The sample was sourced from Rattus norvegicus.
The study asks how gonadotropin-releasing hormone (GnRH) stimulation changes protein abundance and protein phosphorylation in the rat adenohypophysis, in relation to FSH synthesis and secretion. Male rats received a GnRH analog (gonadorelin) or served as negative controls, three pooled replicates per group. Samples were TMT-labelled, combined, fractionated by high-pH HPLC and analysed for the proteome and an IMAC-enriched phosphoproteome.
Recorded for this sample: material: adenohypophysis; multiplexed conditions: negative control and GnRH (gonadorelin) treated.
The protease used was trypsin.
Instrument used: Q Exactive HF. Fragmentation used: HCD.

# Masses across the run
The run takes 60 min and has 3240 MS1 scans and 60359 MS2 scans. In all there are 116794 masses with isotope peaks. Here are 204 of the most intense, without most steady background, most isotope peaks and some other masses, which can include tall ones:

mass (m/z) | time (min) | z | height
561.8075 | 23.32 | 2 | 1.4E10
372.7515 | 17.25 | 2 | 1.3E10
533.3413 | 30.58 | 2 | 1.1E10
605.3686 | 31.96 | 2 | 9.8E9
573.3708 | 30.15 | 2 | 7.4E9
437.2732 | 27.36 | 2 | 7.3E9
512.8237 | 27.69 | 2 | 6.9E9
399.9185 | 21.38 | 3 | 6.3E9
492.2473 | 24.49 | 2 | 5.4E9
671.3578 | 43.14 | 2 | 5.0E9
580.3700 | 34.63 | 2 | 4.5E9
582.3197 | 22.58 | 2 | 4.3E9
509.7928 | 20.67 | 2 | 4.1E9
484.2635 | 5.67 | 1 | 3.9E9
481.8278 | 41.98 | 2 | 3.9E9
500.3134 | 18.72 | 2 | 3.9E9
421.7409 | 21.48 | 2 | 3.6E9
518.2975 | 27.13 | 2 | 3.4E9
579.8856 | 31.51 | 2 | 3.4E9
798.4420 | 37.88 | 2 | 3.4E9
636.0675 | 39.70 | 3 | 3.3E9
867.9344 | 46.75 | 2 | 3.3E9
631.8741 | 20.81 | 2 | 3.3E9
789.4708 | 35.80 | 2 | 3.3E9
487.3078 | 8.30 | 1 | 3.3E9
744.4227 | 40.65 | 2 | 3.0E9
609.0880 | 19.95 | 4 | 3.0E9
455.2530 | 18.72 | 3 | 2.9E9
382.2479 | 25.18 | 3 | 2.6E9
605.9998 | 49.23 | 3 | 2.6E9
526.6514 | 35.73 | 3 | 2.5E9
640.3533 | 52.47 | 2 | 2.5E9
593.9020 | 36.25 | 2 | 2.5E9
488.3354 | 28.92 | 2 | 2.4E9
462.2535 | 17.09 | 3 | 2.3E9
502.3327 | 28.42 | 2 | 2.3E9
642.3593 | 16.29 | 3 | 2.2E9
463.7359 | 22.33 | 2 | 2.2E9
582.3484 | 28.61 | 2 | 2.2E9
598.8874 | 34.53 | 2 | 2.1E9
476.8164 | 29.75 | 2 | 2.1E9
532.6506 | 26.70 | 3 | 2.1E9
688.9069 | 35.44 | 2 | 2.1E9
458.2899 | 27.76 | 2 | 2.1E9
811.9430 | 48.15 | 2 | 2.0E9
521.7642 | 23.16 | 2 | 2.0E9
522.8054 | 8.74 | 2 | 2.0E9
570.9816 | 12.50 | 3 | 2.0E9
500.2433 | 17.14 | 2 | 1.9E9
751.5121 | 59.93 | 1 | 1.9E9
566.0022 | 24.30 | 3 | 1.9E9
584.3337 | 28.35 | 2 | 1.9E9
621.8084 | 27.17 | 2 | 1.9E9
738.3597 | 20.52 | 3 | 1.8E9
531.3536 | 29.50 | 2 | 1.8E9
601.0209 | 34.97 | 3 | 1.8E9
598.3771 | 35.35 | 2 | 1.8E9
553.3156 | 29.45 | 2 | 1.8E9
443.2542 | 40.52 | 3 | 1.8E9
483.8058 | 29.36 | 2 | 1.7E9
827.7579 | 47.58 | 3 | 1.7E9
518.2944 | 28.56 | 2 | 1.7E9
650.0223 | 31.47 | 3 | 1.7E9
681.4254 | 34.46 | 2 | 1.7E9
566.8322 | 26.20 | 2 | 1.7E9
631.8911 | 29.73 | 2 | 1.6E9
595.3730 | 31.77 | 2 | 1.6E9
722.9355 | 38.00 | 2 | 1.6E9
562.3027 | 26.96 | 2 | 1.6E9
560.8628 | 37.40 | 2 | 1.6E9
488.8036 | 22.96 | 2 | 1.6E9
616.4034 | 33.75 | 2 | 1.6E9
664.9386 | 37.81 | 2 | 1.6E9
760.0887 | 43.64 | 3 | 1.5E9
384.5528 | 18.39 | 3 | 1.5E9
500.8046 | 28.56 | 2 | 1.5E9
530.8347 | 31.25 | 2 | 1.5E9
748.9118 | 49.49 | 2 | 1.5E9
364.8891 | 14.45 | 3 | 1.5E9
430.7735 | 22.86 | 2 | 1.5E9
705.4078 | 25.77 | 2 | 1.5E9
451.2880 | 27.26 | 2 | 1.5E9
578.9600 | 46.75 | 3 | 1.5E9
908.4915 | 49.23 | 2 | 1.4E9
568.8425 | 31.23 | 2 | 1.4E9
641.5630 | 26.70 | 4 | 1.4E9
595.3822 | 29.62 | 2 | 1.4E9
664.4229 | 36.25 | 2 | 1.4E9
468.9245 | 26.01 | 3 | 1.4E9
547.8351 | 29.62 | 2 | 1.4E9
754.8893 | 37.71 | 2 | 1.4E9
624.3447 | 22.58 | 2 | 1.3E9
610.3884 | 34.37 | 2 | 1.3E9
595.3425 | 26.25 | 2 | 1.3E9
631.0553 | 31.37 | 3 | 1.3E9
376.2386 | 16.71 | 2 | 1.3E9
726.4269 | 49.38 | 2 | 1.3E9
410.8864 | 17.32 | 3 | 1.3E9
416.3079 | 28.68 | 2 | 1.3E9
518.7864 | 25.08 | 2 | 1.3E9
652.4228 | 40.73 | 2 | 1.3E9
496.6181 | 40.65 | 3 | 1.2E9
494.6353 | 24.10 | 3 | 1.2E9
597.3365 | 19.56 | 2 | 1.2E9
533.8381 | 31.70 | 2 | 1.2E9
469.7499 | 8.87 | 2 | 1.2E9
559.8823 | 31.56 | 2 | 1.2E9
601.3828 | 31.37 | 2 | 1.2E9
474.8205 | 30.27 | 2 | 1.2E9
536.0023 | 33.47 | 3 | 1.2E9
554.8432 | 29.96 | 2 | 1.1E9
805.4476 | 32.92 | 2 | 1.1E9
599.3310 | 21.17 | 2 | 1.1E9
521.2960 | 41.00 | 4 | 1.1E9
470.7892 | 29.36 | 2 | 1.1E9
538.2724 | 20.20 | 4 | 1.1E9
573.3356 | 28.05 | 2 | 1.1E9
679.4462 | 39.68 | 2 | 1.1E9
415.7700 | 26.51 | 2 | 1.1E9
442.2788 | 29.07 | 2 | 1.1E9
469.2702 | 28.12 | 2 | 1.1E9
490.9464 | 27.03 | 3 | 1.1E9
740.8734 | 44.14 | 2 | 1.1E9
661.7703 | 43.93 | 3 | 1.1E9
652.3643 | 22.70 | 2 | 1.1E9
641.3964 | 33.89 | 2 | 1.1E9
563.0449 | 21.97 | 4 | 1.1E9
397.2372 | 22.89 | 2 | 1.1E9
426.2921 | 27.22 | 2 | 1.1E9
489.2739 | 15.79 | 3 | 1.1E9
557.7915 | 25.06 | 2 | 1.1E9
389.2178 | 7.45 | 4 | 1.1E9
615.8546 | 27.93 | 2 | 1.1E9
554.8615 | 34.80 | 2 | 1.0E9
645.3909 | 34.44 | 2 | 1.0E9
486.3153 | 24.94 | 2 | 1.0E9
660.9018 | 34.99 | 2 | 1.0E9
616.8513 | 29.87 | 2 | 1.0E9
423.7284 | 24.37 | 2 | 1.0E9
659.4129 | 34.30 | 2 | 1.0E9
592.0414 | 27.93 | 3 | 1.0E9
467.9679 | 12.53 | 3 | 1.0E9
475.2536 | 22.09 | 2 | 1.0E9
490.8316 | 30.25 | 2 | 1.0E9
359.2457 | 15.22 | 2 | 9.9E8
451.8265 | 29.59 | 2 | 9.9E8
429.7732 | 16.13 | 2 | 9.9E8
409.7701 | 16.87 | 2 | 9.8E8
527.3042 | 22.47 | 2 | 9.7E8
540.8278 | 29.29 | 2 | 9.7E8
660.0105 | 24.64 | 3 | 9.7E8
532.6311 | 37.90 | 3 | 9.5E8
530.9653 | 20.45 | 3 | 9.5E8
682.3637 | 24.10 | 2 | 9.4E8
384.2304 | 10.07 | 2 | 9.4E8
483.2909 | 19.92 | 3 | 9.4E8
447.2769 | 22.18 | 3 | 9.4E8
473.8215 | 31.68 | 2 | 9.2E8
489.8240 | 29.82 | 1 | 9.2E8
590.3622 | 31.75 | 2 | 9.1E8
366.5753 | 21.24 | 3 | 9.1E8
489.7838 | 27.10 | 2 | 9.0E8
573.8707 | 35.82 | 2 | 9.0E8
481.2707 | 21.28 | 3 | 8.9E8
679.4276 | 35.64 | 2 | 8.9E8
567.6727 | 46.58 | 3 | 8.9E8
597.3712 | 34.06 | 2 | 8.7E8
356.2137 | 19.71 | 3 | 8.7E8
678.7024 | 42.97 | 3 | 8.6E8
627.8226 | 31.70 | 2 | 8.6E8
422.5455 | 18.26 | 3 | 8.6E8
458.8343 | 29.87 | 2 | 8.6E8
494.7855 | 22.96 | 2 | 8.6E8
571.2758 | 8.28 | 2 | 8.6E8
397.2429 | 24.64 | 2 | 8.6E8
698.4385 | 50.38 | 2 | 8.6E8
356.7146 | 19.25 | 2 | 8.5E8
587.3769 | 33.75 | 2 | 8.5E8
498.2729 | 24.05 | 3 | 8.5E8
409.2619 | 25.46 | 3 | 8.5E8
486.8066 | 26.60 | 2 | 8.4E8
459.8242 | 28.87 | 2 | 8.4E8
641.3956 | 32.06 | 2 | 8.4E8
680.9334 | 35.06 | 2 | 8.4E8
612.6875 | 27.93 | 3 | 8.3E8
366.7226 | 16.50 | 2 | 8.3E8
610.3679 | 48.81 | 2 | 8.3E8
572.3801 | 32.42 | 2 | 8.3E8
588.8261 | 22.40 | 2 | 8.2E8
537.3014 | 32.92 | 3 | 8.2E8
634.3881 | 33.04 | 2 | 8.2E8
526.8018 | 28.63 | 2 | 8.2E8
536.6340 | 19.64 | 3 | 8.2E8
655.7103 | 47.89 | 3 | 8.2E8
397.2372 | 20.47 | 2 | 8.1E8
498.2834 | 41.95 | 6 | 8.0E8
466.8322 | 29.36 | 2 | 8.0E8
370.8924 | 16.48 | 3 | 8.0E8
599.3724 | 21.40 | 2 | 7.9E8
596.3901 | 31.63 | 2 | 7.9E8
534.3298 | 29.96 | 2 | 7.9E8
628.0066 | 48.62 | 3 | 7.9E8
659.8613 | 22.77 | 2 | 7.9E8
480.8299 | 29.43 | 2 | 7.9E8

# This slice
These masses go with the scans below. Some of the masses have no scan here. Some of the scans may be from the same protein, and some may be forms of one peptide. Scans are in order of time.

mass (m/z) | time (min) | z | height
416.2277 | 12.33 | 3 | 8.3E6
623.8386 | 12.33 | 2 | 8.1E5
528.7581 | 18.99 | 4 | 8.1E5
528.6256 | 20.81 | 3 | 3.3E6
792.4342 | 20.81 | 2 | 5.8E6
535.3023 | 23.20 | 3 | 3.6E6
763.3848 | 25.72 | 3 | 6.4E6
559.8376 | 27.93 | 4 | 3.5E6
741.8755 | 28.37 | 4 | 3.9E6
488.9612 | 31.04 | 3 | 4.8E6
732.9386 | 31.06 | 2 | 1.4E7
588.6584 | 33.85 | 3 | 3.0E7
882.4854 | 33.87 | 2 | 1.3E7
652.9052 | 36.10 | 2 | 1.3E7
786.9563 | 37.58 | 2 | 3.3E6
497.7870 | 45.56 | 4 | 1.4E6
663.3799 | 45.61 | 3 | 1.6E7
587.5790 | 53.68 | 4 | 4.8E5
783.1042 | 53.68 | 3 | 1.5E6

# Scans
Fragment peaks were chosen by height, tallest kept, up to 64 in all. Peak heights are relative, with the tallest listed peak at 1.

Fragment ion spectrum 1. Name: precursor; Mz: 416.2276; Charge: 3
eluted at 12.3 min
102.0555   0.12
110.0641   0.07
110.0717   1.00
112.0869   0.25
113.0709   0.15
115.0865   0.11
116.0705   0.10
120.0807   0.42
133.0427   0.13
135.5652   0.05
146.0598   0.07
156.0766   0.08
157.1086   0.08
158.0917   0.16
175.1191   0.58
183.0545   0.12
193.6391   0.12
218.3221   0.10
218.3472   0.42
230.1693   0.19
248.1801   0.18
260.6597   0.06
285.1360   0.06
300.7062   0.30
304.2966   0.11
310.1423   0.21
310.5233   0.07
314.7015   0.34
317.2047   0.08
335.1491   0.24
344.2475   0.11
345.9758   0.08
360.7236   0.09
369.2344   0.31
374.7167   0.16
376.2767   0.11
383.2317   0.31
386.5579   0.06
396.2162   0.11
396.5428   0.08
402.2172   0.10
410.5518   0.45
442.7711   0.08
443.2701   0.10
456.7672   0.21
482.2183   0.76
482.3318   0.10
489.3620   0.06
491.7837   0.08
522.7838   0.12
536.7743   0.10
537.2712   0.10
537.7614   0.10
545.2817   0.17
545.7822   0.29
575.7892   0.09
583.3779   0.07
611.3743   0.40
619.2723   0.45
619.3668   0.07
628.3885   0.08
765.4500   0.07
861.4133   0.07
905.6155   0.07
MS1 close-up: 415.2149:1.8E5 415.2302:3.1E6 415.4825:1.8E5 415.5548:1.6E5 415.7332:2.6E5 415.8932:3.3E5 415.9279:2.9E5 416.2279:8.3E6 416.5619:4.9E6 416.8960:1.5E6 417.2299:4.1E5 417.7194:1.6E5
Candidate: [TMT6plex]-RLEHFC[Carbamidomethyl]R
Confidence in the match: 98%
Source protein: FERM, ARHGEF and pleckstrin domain-containing protein 1 (Farp1, F1LYQ8)
Ion assignments: 110.0717: H immonium | 482.2183: y(3) | 175.1191: y(1) | 619.2723: y(4) | 410.5518: prec-NH3(3+) | 120.0807: F immonium | 611.3743: b(3)-NH3 | 314.7015: b(3)(2+) | 383.2317: b(4)(2+) | 112.0869: R-NH3 immonium | 335.1491: y(2) | 310.1423: y(4)(2+) | 456.7672: b(5)(2+) | 230.1693: intact tag | 374.7167: b(4)-NH3(2+) | 158.0917: y(1)-NH3 | 133.0427: C(cam) immonium | 193.6391: b(1)(2+) | 102.0555: E immonium | 537.2712: b(6)(2+)+i | 482.3318: b(2)-NH3 | 536.7743: b(6)(2+) | 628.3885: b(3) | 157.1086: y(1)-H2O | 861.4133: y(6) | 765.4500: b(4) | 285.1360: internal HF

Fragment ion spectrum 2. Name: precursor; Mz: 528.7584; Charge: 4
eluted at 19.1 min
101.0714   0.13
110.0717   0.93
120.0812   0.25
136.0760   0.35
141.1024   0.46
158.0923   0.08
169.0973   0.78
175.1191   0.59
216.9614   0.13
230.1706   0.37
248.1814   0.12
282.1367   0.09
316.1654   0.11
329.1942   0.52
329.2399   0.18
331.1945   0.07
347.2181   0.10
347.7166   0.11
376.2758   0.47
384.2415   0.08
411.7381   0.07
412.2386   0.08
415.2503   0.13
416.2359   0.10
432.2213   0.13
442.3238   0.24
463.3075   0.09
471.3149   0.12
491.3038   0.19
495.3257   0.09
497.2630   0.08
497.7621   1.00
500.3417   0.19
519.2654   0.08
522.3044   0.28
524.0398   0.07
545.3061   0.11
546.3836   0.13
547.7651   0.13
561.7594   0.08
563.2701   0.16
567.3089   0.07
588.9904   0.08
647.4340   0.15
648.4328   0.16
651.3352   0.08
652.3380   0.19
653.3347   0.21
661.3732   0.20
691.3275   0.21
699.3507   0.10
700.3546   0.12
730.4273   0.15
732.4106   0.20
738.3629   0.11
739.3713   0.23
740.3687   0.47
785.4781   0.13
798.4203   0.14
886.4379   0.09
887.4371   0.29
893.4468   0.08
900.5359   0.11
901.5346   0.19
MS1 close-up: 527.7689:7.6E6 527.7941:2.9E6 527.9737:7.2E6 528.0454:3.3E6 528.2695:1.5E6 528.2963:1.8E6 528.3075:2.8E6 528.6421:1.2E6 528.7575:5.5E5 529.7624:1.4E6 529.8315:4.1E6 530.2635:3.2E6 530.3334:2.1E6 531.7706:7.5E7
Candidate: [TMT6plex]-GLAHC[Carbamidomethyl]GC[Carbamidomethyl]HPGYQLAADR
Confidence in the match: 90%
Source protein: Multiple epidermal growth factor-like domains protein 6 (Megf6, O88281)
Ion assignments: 110.0717: H immonium | 175.1191: y(1) | 230.1706: intact tag | 136.0760: Y immonium | 432.2213: y(4) | 101.0714: Q immonium | 471.3149: b(3) | 545.3061: y(5) | 561.7594: b(8)(2+) | 893.4468: y(8) | 158.0923: y(1)-NH3

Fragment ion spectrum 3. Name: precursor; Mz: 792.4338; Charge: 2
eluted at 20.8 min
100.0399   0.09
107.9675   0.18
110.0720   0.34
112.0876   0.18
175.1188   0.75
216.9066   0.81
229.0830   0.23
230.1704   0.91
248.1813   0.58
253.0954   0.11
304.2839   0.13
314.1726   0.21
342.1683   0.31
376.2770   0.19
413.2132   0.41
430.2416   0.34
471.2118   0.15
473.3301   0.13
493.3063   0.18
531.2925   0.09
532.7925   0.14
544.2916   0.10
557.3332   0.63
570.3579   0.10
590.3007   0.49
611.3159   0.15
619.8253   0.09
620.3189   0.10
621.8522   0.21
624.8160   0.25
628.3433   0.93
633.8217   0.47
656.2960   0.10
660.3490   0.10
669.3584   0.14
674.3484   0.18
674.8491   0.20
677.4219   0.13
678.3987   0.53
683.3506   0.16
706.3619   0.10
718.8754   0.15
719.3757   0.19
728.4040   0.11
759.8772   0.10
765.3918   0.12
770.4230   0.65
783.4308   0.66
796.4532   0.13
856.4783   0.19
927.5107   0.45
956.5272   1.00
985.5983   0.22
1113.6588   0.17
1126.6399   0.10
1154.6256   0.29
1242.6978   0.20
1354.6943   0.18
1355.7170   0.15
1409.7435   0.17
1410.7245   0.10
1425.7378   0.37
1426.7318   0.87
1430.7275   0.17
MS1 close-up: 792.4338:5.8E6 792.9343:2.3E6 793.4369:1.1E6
Candidate: [Acetyl]-GEIEQK[TMT6plex]PTPASR
Confidence in the match: 99%
Source protein: FERM, ARHGEF and pleckstrin domain-containing protein 1 (Farp1, F1LYQ8)
Ion assignments: 956.5272: b(6) | 628.3433: y(6) | 230.1704: intact tag | 175.1188: y(1) | 783.4308: prec-H2O(2+) | 557.3332: y(8)(2+) | 678.3987: y(10)(2+) | 413.2132: y(4)-NH3 | 430.2416: y(4) | 342.1683: b(3) | 1154.6256: b(8) | 229.0830: b(2) | 985.5983: y(7) | 621.8522: y(9)(2+) | 314.1726: a(3) | 1242.6978: y(9) | 493.3063: y(7)(2+) | 112.0876: R-NH3 immonium | 1409.7435: b(11) | 1113.6588: y(8) | 611.3159: y(6)-NH3 | 471.2118: b(4) | 1126.6399: a(8) | 100.0399: b(1) | 531.2925: y(5)

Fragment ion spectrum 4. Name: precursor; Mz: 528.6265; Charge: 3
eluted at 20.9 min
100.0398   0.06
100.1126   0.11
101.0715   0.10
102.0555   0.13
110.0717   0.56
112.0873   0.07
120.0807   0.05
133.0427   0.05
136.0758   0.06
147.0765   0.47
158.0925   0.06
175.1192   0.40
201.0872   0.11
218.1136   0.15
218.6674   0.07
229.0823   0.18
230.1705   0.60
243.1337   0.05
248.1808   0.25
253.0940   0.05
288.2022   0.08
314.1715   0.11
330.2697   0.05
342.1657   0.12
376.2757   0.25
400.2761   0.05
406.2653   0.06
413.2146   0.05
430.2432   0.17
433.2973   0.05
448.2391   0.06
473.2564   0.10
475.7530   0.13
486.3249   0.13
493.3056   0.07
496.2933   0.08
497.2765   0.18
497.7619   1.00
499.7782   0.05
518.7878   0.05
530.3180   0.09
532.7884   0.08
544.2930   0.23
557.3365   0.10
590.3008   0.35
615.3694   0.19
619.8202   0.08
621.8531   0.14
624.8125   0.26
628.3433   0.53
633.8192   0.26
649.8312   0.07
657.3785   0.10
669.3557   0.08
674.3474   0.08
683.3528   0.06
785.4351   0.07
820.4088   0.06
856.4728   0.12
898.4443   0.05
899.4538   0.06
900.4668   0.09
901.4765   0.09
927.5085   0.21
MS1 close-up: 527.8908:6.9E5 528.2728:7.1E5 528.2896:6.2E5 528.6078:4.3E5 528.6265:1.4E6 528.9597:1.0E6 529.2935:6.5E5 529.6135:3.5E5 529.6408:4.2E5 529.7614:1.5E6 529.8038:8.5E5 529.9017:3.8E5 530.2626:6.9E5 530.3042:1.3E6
The same neutral mass as scan 3, in a different charge state and at about the same time. The peaks in common include that scan's b(2), b(3), y(1), y(4), y(6), y(7)(2+), y(8)(2+) and y(9)(2+).
Candidate: [Acetyl]-GEIEQK[TMT6plex]PTPASR
Confidence in the match: 99%
Source protein: FERM, ARHGEF and pleckstrin domain-containing protein 1 (Farp1, F1LYQ8)
Ion assignments: 230.1705: intact tag | 628.3433: y(6) | 175.1192: y(1) | 615.3694: internal EQK[TMT6plex] | 229.0823: b(2) | 430.2432: y(4) | 621.8531: y(9)(2+) | 102.0555: E immonium | 342.1657: b(3) | 314.1715: a(3) | 201.0872: a(2) | 101.0715: Q immonium | 557.3365: y(8)(2+) | 112.0873: R-NH3 immonium | 493.3056: y(7)(2+) | 158.0925: y(1)-NH3 | 100.0398: b(1) | 413.2146: y(4)-NH3 | 518.7878: b(7)-NH3(2+)

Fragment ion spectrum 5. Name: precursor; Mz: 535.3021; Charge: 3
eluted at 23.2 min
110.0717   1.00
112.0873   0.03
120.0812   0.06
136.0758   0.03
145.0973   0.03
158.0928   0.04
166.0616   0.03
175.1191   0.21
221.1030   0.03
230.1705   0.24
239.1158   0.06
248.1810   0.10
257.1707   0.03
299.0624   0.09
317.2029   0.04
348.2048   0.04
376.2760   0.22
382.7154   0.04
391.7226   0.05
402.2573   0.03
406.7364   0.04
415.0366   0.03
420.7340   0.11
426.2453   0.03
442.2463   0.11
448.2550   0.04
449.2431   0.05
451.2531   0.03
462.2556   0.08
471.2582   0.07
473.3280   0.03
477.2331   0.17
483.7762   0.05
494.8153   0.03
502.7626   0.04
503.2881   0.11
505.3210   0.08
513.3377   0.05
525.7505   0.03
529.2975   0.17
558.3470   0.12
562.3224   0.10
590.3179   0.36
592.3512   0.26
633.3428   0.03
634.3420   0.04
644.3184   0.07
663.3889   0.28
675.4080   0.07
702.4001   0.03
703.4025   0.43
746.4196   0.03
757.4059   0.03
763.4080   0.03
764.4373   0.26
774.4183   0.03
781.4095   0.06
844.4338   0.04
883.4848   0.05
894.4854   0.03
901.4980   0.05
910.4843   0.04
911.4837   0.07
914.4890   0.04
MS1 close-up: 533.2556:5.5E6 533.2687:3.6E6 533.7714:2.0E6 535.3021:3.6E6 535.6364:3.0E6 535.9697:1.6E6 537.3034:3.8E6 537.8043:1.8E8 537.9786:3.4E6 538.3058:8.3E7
Candidate: [TMT6plex]-SC[Carbamidomethyl]LIHTASEK[TMT6plex]
Confidence in the match: 99%
Source protein: Zinc transporter ZIP6 (Slc39a6, Q4V887)
Ion assignments: 110.0717: H immonium | 703.4025: b(4) | 590.3179: b(3) | 663.3889: y(4) | 764.4373: y(5) | 592.3512: y(3) | 230.1705: intact tag | 376.2760: y(1) | 477.2331: b(2) | 529.2975: prec-H2O(3+) | 442.2463: y(6)-H2O(2+) | 420.7340: b(5)(2+) | 562.3224: a(3) | 505.3210: y(2) | 462.2556: b(6)-H2O(2+) | 675.4080: a(4) | 471.2582: b(6)(2+) | 239.1158: internal HT | 449.2431: a(2) | 901.4980: y(6) | 883.4848: y(6)-H2O | 317.2029: b(1) | 451.2531: y(6)(2+) | 746.4196: y(5)-H2O | 221.1030: internal HT-H2O

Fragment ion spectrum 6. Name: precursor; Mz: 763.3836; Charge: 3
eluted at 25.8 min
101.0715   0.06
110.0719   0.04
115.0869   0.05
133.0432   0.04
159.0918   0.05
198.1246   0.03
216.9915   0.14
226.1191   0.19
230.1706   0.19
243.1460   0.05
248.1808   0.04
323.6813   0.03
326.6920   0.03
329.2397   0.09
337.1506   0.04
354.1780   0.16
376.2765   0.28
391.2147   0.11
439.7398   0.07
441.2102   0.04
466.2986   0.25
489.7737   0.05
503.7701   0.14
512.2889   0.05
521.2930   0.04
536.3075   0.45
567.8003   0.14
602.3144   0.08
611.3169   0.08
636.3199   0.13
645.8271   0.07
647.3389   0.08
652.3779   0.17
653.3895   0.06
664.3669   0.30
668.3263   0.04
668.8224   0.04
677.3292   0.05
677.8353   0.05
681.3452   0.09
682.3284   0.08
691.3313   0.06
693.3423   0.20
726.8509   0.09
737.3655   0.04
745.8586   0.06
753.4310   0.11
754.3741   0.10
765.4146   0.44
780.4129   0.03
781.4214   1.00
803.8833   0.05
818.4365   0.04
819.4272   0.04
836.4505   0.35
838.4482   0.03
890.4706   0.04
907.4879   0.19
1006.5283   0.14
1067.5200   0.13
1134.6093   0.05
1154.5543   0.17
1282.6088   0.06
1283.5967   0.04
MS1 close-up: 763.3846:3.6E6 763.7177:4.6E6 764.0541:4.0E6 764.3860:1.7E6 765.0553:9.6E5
Candidate: [TMT6plex]-VHWEPQQSC[Carbamidomethyl]AATQC[Carbamidomethyl]K[TMT6plex]
Confidence in the match: 99%
Source protein: BMP-binding endothelial regulator protein (Bmper, A6JYA2)
Ion assignments: 781.4214: b(4) | 536.3075: y(2) | 765.4146: y(4) | 836.4505: y(5) | 664.3669: y(3) | 376.2765: y(1) | 466.2986: b(2) | 907.4879: y(6) | 230.1706: intact tag | 226.1191: internal PQ | 1154.5543: y(8) | 652.3779: b(3) | 354.1780: internal PQQ | 1006.5283: b(6) | 567.8003: b(7)(2+) | 503.7701: b(6)(2+) | 1067.5200: y(7) | 753.4310: a(4) | 391.2147: b(4)(2+) | 329.2397: b(1) | 726.8509: b(10)(2+) | 602.3144: b(8)-H2O(2+) | 611.3169: b(8)(2+) | 682.3284: b(9)-H2O(2+) | 647.3389: y(3)-NH3 | 439.7398: b(5)(2+) | 101.0715: Q immonium | 1282.6088: y(9) | 745.8586: y(11)-NH3(2+) | 691.3313: b(9)(2+) | 159.0918: W immonium | 803.8833: b(12)-H2O(2+) | 441.2102: internal PQQS | 133.0432: C(cam) immonium | 110.0719: H immonium | 819.4272: y(5)-NH3 | 818.4365: y(5)-H2O | 890.4706: y(6)-NH3 | 326.6920: b(3)(2+) | 198.1246: internal PQ-CO

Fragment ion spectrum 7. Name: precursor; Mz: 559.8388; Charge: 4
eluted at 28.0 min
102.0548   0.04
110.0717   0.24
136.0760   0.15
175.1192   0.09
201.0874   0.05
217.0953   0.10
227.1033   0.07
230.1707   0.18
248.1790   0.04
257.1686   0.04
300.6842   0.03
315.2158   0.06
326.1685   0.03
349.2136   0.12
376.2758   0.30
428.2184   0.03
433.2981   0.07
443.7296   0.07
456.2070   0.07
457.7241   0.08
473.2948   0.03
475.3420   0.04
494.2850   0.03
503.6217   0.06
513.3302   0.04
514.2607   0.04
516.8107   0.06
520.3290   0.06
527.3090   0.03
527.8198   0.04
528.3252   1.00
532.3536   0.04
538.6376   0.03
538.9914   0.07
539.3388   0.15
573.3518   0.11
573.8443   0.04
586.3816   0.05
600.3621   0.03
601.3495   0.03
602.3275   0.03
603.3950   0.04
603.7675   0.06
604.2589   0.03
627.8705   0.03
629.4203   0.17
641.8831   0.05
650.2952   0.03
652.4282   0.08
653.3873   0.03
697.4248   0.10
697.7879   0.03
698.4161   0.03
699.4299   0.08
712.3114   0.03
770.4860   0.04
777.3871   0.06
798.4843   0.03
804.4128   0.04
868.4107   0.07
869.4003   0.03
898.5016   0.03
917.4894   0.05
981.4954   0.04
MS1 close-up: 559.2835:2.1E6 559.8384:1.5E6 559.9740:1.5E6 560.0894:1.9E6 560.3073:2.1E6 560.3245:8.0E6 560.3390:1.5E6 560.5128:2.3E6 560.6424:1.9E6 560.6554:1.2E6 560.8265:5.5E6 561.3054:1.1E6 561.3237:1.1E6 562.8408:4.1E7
Candidate: [TMT6plex]-K[TMT6plex]TETNLHPEVPGVK[TMT6plex]
Confidence in the match: 90%
Source protein: Nucleolar protein 11 (Nol11, A0A0G2K1A9)
Ion assignments: 376.2758: y(1) | 110.0717: H immonium | 230.1707: intact tag | 629.4203: y(4) | 573.3518: b(6)(2+) | 516.8107: b(5)(2+) | 503.6217: b(9)(3+) | 315.2158: y(4)(2+) | 641.8831: b(7)(2+) | 102.0548: E immonium | 475.3420: y(2)

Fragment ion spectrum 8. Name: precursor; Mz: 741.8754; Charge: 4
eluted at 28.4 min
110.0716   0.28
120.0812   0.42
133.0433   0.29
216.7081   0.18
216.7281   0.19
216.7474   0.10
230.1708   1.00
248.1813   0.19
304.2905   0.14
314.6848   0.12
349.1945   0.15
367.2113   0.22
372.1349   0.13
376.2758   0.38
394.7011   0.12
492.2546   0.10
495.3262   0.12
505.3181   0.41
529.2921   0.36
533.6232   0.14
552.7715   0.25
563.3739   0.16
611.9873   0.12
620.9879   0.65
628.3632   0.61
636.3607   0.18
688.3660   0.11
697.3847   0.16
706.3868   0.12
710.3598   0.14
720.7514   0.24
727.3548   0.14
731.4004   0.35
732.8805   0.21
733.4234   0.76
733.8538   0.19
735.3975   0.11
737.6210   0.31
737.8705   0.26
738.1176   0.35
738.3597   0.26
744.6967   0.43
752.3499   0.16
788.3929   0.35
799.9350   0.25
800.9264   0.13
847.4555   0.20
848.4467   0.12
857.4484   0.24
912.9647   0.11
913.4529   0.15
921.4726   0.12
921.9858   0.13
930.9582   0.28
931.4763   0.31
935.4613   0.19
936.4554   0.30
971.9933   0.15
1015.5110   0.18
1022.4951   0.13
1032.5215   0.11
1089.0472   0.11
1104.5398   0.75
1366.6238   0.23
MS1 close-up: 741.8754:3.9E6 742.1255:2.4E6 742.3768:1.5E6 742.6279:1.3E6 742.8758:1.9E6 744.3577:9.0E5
Candidate: [TMT6plex]-NGQVC[Carbamidomethyl]FSTQDHK[TMT6plex]PC[Carbamidomethyl]NPMEK[TMT6plex]
Confidence in the match: 99%
Source protein: Protein phosphatase 1B (Ppm1b, P35815)
Ion assignments: 230.1708: intact tag | 733.4234: y(4) | 1104.5398: y(7) | 620.9879: b(12)(3+) | 628.3632: b(4) | 744.6967: b(15)(3+) | 120.0812: F immonium | 505.3181: y(2) | 376.2758: y(1) | 529.2921: b(3) | 738.1176: prec-NH3(4+)+2i | 788.3929: b(5) | 731.4004: y(8)(2+) | 737.6210: prec-NH3(4+) | 133.0433: C(cam) immonium | 110.0716: H immonium | 737.8705: prec-NH3(4+)+i | 552.7715: y(7)(2+) | 799.9350: y(9)(2+) | 857.4484: y(10)(2+) | 1366.6238: b(10) | 367.2113: y(4)(2+) | 847.4555: y(5) | 935.4613: b(6) | 1015.5110: y(13)(2+) | 636.3607: y(3) | 752.3499: b(11)(2+) | 971.9933: y(12)(2+) | 533.6232: y(9)(3+) | 1022.4951: b(7) | 372.1349: internal PC[Carbamidomethyl]N | 848.4467: y(10)-H2O(2+) | 921.4726: y(11)(2+) | 495.3262: internal HK[TMT6plex] | 1089.0472: y(14)(2+) | 912.9647: y(11)-NH3(2+)

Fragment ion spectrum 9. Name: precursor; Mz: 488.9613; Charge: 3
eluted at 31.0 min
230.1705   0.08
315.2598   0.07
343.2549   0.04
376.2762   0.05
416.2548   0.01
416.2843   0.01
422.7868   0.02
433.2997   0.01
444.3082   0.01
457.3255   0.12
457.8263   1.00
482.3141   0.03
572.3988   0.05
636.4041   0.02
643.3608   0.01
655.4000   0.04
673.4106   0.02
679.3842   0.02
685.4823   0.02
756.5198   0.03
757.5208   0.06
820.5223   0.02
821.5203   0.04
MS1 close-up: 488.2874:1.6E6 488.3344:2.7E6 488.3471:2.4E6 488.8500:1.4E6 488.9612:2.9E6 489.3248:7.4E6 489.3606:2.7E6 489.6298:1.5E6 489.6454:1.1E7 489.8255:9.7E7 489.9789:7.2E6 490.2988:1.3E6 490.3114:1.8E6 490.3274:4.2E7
Candidate: [TMT6plex]-TLQTLSSEK[TMT6plex]
Confidence in the match: 90%
Source protein: RCG50095 (rCG_50095, A6JVF0)
Ion assignments: 230.1705: intact tag | 376.2762: y(1) | 655.4000: b(4)-H2O | 679.3842: y(4) | 673.4106: b(4) | 444.3082: b(2)

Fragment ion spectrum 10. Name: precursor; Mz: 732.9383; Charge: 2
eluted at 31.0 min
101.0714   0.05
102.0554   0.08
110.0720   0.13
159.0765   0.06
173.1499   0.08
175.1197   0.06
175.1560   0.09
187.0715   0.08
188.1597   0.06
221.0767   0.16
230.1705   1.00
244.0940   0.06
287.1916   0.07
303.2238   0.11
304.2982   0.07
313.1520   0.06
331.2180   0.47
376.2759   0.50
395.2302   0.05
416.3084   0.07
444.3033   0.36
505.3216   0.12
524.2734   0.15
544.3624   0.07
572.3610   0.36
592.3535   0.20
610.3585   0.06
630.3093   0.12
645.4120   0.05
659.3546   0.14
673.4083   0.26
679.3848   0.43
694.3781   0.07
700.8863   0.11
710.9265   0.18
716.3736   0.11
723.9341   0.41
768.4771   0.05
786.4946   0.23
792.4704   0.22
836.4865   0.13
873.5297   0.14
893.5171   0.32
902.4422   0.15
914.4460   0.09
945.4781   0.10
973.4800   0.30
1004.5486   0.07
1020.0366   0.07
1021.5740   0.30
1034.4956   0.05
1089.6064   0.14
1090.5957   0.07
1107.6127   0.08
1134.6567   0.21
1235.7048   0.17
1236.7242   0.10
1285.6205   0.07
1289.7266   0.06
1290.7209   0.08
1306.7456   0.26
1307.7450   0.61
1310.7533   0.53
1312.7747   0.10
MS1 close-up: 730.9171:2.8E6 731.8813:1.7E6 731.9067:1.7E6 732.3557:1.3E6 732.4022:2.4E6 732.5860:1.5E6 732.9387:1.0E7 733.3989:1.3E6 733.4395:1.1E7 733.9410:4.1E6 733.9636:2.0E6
The same neutral mass as scan 9, at another charge and at about the same time. The peaks in common include scan 9's b(2), b(4), y(1) and y(4).
Candidate: [TMT6plex]-TLQTLSSEK[TMT6plex]
Confidence in the match: 99%
Source protein: RCG50095 (rCG_50095, A6JVF0)
Ion assignments: 230.1705: intact tag | 376.2759: y(1) | 331.2180: b(1) | 679.3848: y(4) | 723.9341: prec-H2O(2+) | 444.3033: b(2) | 572.3610: b(3) | 893.5171: y(6) | 1021.5740: y(7) | 673.4083: b(4) | 786.4946: b(5) | 792.4704: y(5) | 1134.6567: y(8) | 592.3535: y(3) | 1089.6064: b(8) | 873.5297: b(6) | 505.3216: y(2) | 303.2238: a(1) | 102.0554: E immonium | 416.3084: a(2) | 1004.5486: y(7)-NH3 | 544.3624: a(3) | 101.0714: Q immonium | 645.4120: a(4) | 768.4771: b(5)-H2O

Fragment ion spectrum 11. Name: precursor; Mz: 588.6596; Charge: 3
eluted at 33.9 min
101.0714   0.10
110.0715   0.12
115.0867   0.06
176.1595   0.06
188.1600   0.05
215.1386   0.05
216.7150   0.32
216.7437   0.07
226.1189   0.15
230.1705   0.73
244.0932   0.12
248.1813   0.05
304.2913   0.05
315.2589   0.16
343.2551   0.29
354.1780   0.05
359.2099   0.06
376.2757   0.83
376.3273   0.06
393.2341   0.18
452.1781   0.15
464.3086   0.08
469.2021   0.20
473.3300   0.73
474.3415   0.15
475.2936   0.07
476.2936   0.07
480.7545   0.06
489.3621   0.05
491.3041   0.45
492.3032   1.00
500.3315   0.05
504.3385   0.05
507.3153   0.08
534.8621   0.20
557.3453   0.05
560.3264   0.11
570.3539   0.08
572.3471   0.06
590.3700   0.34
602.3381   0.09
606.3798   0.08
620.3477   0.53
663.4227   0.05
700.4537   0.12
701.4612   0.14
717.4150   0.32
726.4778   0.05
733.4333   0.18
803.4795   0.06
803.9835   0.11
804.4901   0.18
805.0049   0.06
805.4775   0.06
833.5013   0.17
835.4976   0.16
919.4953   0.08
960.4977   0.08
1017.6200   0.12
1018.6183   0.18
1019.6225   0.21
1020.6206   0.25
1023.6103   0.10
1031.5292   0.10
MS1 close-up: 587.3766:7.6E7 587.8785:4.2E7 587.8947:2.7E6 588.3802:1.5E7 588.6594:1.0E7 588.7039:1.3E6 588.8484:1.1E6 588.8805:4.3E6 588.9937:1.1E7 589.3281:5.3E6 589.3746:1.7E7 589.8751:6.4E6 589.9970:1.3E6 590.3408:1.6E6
Candidate: [TMT6plex]-YVPQQDALEDK[TMT6plex]
Confidence in the match: 99%
Source protein: FERM, ARHGEF and pleckstrin domain-containing protein 1 (Farp1, F1LYQ8)
Ion assignments: 492.3032: b(2) | 376.2757: y(1) | 230.1705: intact tag | 620.3477: y(3) | 491.3041: y(2) | 717.4150: b(4) | 469.2021: internal PQQD | 393.2341: b(1) | 733.4333: y(4) | 101.0714: Q immonium | 1031.5292: b(7) | 602.3381: y(3)-H2O | 960.4977: b(6) | 464.3086: a(2) | 919.4953: y(6) | 354.1780: internal PQQ

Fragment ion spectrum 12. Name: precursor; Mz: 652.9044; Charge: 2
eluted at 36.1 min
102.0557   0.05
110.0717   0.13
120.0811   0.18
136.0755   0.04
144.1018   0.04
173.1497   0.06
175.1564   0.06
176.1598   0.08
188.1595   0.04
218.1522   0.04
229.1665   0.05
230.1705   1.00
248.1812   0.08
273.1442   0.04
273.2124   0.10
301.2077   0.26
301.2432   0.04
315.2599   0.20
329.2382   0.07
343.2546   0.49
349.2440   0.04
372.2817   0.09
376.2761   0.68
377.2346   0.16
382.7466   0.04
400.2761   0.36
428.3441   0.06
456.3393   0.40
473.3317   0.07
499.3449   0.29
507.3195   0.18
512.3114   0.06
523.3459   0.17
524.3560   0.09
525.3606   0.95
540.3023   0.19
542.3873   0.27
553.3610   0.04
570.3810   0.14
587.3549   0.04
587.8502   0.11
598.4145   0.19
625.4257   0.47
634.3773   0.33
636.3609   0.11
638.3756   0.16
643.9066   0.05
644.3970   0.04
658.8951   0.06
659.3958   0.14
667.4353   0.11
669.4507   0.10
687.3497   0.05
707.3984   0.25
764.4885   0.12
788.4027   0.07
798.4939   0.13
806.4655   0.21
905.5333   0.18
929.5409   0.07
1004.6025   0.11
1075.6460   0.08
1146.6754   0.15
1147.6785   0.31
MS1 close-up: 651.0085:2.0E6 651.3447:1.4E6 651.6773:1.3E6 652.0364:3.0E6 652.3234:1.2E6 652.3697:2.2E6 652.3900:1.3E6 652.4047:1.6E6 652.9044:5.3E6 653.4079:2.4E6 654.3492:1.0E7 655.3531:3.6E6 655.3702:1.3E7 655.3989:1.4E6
Candidate: [TMT6plex]-AVVVAEMK[TMT6plex]
Confidence in the match: 99%
Source protein: Argininosuccinate lyase (Asl, P20673)
Ion assignments: 230.1705: intact tag | 376.2761: y(1) | 400.2761: b(2) | 499.3449: b(3) | 301.2077: b(1) | 707.3984: y(4) | 806.4655: y(5) | 598.4145: b(4) | 905.5333: y(6) | 507.3195: y(2) | 798.4939: b(6) | 1004.6025: y(7) | 636.3609: y(3) | 669.4507: b(5) | 273.2124: a(1) | 372.2817: a(2) | 929.5409: b(7) | 102.0557: E immonium | 643.9066: prec-H2O(2+) | 644.3970: prec-NH3(2+)

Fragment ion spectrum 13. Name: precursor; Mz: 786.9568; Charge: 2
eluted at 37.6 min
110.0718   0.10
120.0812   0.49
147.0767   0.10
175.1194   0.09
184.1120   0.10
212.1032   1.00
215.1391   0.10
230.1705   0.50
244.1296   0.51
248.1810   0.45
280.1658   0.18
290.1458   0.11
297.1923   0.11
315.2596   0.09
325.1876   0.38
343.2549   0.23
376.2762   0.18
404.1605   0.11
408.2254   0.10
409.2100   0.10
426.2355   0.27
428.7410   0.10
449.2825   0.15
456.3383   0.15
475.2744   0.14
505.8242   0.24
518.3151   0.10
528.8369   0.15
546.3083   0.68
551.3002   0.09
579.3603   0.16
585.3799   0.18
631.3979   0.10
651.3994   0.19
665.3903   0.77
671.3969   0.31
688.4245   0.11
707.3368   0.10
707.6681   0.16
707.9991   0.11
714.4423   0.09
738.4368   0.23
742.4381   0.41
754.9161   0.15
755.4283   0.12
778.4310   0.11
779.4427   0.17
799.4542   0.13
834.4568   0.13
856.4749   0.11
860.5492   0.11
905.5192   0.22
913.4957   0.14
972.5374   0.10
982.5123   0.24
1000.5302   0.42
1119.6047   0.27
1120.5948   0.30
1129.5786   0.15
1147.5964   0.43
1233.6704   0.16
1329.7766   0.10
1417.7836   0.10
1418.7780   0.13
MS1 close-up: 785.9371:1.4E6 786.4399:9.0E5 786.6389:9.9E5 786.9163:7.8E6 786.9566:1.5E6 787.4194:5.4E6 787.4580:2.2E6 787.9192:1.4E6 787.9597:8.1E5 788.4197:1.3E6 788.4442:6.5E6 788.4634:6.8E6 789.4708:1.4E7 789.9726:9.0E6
Candidate: [TMT6plex]-C[Carbamidomethyl]IK[TMT6plex]PVLC[Carbamidomethyl]PQ
Confidence in the match: 90%
Alternatives: [TMT6plex]-IC[Carbamidomethyl]K[TMT6plex]PVLC[Carbamidomethyl]PQ 5%
Source protein: BMP-binding endothelial regulator protein (Bmper, A6JYA2)
Ion assignments, assuming the first: 665.3903: b(7)(2+) | 244.1296: y(2) | 230.1705: intact tag | 585.3799: b(6)(2+) | 528.8369: b(5)(2+) | 404.1605: y(3) | 860.5492: b(3) | 1329.7766: b(7) | 147.0767: y(1)

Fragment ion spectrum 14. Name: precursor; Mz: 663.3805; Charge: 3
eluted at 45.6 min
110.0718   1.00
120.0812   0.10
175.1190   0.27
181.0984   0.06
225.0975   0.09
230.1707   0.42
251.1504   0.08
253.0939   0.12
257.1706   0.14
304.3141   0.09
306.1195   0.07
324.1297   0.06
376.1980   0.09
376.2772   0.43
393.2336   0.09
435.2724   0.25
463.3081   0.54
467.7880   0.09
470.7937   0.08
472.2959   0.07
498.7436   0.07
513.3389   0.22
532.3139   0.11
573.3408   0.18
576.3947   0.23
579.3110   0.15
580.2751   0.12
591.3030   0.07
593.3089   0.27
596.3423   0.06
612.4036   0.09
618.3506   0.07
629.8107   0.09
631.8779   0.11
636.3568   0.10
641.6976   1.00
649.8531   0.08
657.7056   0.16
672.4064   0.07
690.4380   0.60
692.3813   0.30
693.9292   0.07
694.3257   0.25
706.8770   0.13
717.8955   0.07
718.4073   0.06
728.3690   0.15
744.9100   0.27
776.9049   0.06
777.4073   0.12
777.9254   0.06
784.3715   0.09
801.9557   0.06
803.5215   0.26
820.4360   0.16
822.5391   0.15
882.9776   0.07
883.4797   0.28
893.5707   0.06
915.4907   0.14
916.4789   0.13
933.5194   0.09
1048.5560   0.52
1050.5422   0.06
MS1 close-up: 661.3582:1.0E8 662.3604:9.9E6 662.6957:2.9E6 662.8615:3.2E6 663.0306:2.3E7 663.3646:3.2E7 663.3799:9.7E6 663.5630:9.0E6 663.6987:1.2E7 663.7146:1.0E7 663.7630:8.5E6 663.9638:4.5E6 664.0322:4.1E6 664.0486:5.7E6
Candidate: [TMT6plex]-YIADQLDHLNISK[TMT6plex]
Confidence in the match: 99%
Source protein: Mitochondrial ribosomal protein 63 (Mrpl57, A0A8I6AJG2)
Ion assignments: 110.0718: H immonium | 690.4380: y(4) | 463.3081: y(2) | 1048.5560: b(7) | 376.2772: y(1) | 230.1707: intact tag | 692.3813: b(4) | 593.3089: b(8)(2+) | 803.5215: y(5) | 576.3947: y(3) | 820.4360: b(5) | 657.7056: prec-NH3(3+) | 706.8770: b(10)(2+) | 253.0939: internal DH | 225.0975: internal DH-CO | 933.5194: b(6) | 393.2336: b(1) | 649.8531: b(9)(2+) | 251.1504: internal HL | 470.7937: y(6)(2+)

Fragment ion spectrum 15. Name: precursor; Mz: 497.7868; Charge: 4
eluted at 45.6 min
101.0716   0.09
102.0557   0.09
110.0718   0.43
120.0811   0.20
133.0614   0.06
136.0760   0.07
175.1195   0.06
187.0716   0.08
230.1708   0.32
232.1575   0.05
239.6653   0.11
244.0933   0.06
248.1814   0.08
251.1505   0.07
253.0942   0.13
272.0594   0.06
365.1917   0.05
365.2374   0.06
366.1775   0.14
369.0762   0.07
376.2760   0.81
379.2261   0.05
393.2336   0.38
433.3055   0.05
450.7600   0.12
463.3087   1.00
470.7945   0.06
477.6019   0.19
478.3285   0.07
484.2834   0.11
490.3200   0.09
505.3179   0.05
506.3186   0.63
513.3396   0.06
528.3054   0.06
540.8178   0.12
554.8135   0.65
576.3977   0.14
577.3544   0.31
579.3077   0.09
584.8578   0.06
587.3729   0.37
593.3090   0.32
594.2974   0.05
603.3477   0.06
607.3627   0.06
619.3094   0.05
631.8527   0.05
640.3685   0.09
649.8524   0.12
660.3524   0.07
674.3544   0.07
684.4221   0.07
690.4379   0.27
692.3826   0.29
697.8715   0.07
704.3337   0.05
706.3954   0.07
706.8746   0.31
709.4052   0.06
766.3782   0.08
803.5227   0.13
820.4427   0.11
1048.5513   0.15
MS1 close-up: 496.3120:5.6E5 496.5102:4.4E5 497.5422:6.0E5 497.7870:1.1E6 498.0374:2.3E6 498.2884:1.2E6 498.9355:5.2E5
Same neutral mass as scan 14, at another charge and at about the same time. Shared peaks include that scan's b(9)(2+), b(10)(2+), y(1), y(2), y(3), y(4), y(5) and y(6)(2+).
Candidate: [TMT6plex]-YIADQLDHLNISK[TMT6plex]
Confidence in the match: 99%
Source protein: Mitochondrial ribosomal protein 63 (Mrpl57, A0A8I6AJG2)
Ion assignments: 463.3087: y(2) | 376.2760: y(1) | 506.3186: b(2) | 110.0718: H immonium | 393.2336: b(1) | 230.1708: intact tag | 593.3090: b(8)(2+) | 577.3544: b(3) | 706.8746: b(10)(2+) | 692.3826: b(4) | 690.4379: y(4) | 1048.5513: b(7) | 576.3977: y(3) | 366.1775: internal LDH | 803.5227: y(5) | 253.0942: internal DH | 649.8524: b(9)(2+) | 820.4427: b(5) | 101.0716: Q immonium | 640.3685: y(9)-NH3(2+) | 187.0716: internal AD | 706.3954: y(10)(2+) | 136.0760: Y immonium | 697.8715: b(10)-H2O(2+) | 478.3285: a(2) | 251.1505: internal HL | 528.3054: y(7)(2+) | 470.7945: y(6)(2+) | 365.2374: a(1) | 244.0933: internal DQ | 232.1575: y(2)(2+) | 365.1917: internal HLN

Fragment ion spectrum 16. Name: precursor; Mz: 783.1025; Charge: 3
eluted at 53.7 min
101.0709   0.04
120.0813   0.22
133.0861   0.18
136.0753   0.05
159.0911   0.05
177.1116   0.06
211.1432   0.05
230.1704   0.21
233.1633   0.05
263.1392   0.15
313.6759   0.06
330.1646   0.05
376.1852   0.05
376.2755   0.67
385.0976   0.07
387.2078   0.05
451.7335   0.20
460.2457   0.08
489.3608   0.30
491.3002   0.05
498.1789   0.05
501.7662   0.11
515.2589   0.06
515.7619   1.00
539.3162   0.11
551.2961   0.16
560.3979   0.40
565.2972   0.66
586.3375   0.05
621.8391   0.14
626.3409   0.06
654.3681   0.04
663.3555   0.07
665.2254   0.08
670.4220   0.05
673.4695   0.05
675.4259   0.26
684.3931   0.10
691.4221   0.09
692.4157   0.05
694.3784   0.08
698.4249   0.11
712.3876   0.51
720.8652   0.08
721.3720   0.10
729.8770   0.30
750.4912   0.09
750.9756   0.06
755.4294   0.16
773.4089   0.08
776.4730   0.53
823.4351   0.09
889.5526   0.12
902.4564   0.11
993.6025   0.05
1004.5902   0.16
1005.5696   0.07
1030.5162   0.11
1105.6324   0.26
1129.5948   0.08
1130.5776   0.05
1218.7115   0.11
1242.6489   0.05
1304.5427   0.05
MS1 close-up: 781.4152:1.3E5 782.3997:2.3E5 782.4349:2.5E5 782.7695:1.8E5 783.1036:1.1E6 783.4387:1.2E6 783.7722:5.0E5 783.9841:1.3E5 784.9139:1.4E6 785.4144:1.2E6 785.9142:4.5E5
Candidate: [TMT6plex]-TAHSFEQVLTDITDAIK[TMT6plex]
Confidence in the match: 99%
Source protein: RCG50095 (rCG_50095, A6JVF0)
Ion assignments: 515.7619: b(7)(2+) | 376.2755: y(1) | 565.2972: b(8)(2+) | 776.4730: y(5) | 560.3979: y(3) | 729.8770: b(11)(2+) | 489.3608: y(2) | 675.4259: y(4) | 1105.6324: y(8) | 120.0813: F immonium | 230.1704: intact tag | 451.7335: b(6)(2+) | 1004.5902: y(7) | 621.8391: b(9)(2+) | 889.5526: y(6) | 539.3162: b(3) | 902.4564: b(6) | 1218.7115: y(9) | 1030.5162: b(7) | 721.3720: b(11)-NH3(2+) | 720.8652: b(11)-H2O(2+) | 773.4089: b(5) | 1129.5948: b(8) | 663.3555: b(10)-H2O(2+) | 313.6759: b(4)(2+) | 626.3409: b(4) | 387.2078: b(5)(2+) | 330.1646: internal LTD | 101.0709: Q immonium

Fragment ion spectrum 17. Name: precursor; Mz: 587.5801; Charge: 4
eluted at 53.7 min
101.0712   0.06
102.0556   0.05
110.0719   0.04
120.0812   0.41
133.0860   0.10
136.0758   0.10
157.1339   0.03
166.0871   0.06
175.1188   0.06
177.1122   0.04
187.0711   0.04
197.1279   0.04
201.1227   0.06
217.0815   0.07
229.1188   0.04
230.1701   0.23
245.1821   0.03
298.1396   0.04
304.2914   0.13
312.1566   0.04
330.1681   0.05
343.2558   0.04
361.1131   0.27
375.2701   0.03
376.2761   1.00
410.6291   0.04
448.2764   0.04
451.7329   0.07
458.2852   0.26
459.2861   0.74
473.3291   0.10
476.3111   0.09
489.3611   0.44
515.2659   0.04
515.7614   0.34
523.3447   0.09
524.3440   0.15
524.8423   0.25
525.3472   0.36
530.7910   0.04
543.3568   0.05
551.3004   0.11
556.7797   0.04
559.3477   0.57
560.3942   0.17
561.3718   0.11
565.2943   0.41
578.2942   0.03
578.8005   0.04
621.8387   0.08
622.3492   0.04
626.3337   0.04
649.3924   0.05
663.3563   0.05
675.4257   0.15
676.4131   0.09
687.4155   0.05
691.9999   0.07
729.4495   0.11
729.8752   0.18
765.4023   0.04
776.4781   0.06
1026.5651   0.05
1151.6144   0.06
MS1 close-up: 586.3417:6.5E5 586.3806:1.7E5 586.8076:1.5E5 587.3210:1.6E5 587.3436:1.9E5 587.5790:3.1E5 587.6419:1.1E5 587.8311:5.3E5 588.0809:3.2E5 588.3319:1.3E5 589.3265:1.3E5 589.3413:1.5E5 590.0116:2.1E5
Same neutral mass as scan 16, at another charge and at about the same time. Recurring here: that scan's b(8)(2+), b(9)(2+), b(11)(2+), y(1), y(2), y(3), y(4) and y(5).
Candidate: [TMT6plex]-TAHSFEQVLTDITDAIK[TMT6plex]
Confidence in the match: 99%
Source protein: RCG50095 (rCG_50095, A6JVF0)
Ion assignments: 376.2761: y(1) | 489.3611: y(2) | 120.0812: F immonium | 565.2943: b(8)(2+) | 515.7614: b(7)(2+) | 230.1701: intact tag | 729.8752: b(11)(2+) | 560.3942: y(3) | 675.4257: y(4) | 621.8387: b(9)(2+) | 451.7329: b(6)(2+) | 217.0815: internal TD | 101.0712: Q immonium | 776.4781: y(5) | 201.1227: internal DI-CO | 663.3563: b(10)-H2O(2+) | 102.0556: E immonium | 330.1681: internal LTD | 110.0719: H immonium | 312.1566: internal LTD-H2O | 229.1188: internal DI | 556.7797: b(8)-NH3(2+) | 187.0711: internal DA | 245.1821: y(2)(2+)

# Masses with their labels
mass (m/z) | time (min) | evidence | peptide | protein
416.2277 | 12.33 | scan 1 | [TMT6plex]-RLEHFC[Carbamidomethyl]R | Farp1
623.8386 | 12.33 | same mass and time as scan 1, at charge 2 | [TMT6plex]-RLEHFC[Carbamidomethyl]R | Farp1
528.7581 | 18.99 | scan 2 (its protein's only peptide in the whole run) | [TMT6plex]-GLAHC[Carbamidomethyl]GC[Carbamidomethyl]HPGYQLAADR | Megf6 (rests on one peptide)
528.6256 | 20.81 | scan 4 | [Acetyl]-GEIEQK[TMT6plex]PTPASR | Farp1
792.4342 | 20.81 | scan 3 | [Acetyl]-GEIEQK[TMT6plex]PTPASR | Farp1
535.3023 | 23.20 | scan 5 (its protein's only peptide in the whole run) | [TMT6plex]-SC[Carbamidomethyl]LIHTASEK[TMT6plex] | Slc39a6 (rests on one peptide)
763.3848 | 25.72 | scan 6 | [TMT6plex]-VHWEPQQSC[Carbamidomethyl]AATQC[Carbamidomethyl]K[TMT6plex] | Bmper
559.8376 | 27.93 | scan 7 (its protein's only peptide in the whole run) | [TMT6plex]-K[TMT6plex]TETNLHPEVPGVK[TMT6plex] | Nol11 (rests on one peptide)
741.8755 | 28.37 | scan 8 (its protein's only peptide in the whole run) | [TMT6plex]-NGQVC[Carbamidomethyl]FSTQDHK[TMT6plex]PC[Carbamidomethyl]NPMEK[TMT6plex] | Ppm1b (rests on one peptide)
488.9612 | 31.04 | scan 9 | [TMT6plex]-TLQTLSSEK[TMT6plex] | RCG50095 (A6JVF0)
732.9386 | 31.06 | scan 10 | [TMT6plex]-TLQTLSSEK[TMT6plex] | RCG50095 (A6JVF0)
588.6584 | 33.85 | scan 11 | [TMT6plex]-YVPQQDALEDK[TMT6plex] | Farp1
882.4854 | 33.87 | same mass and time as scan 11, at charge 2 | [TMT6plex]-YVPQQDALEDK[TMT6plex] | Farp1
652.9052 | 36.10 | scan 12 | [TMT6plex]-AVVVAEMK[TMT6plex] | Asl
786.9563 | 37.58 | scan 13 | [TMT6plex]-C[Carbamidomethyl]IK[TMT6plex]PVLC[Carbamidomethyl]PQ | Bmper
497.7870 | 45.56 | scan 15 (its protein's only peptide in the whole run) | [TMT6plex]-YIADQLDHLNISK[TMT6plex] | Mrpl57 (rests on one peptide)
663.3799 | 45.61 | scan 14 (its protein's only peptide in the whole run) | [TMT6plex]-YIADQLDHLNISK[TMT6plex] | Mrpl57 (rests on one peptide)
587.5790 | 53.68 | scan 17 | [TMT6plex]-TAHSFEQVLTDITDAIK[TMT6plex] | RCG50095 (A6JVF0)
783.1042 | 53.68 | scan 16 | [TMT6plex]-TAHSFEQVLTDITDAIK[TMT6plex] | RCG50095 (A6JVF0)

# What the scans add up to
- Scans 1, 3, 4 and 11: 3 peptides of FERM, ARHGEF and pleckstrin domain-containing protein 1 (Farp1, F1LYQ8). These scans cover residues 2-13, 185-195 and 664-670 of its 1049 residues.
- Scans 6 and 13: 2 peptides of BMP-binding endothelial regulator protein (Bmper, A6JYA2). These scans cover residues 616-630 and 676-684 of its 685 residues.
- Scans 9, 10, 16 and 17: 2 peptides of RCG50095 (rCG_50095, A6JVF0). These scans cover residues 46-54 and 209-225 of its 270 residues.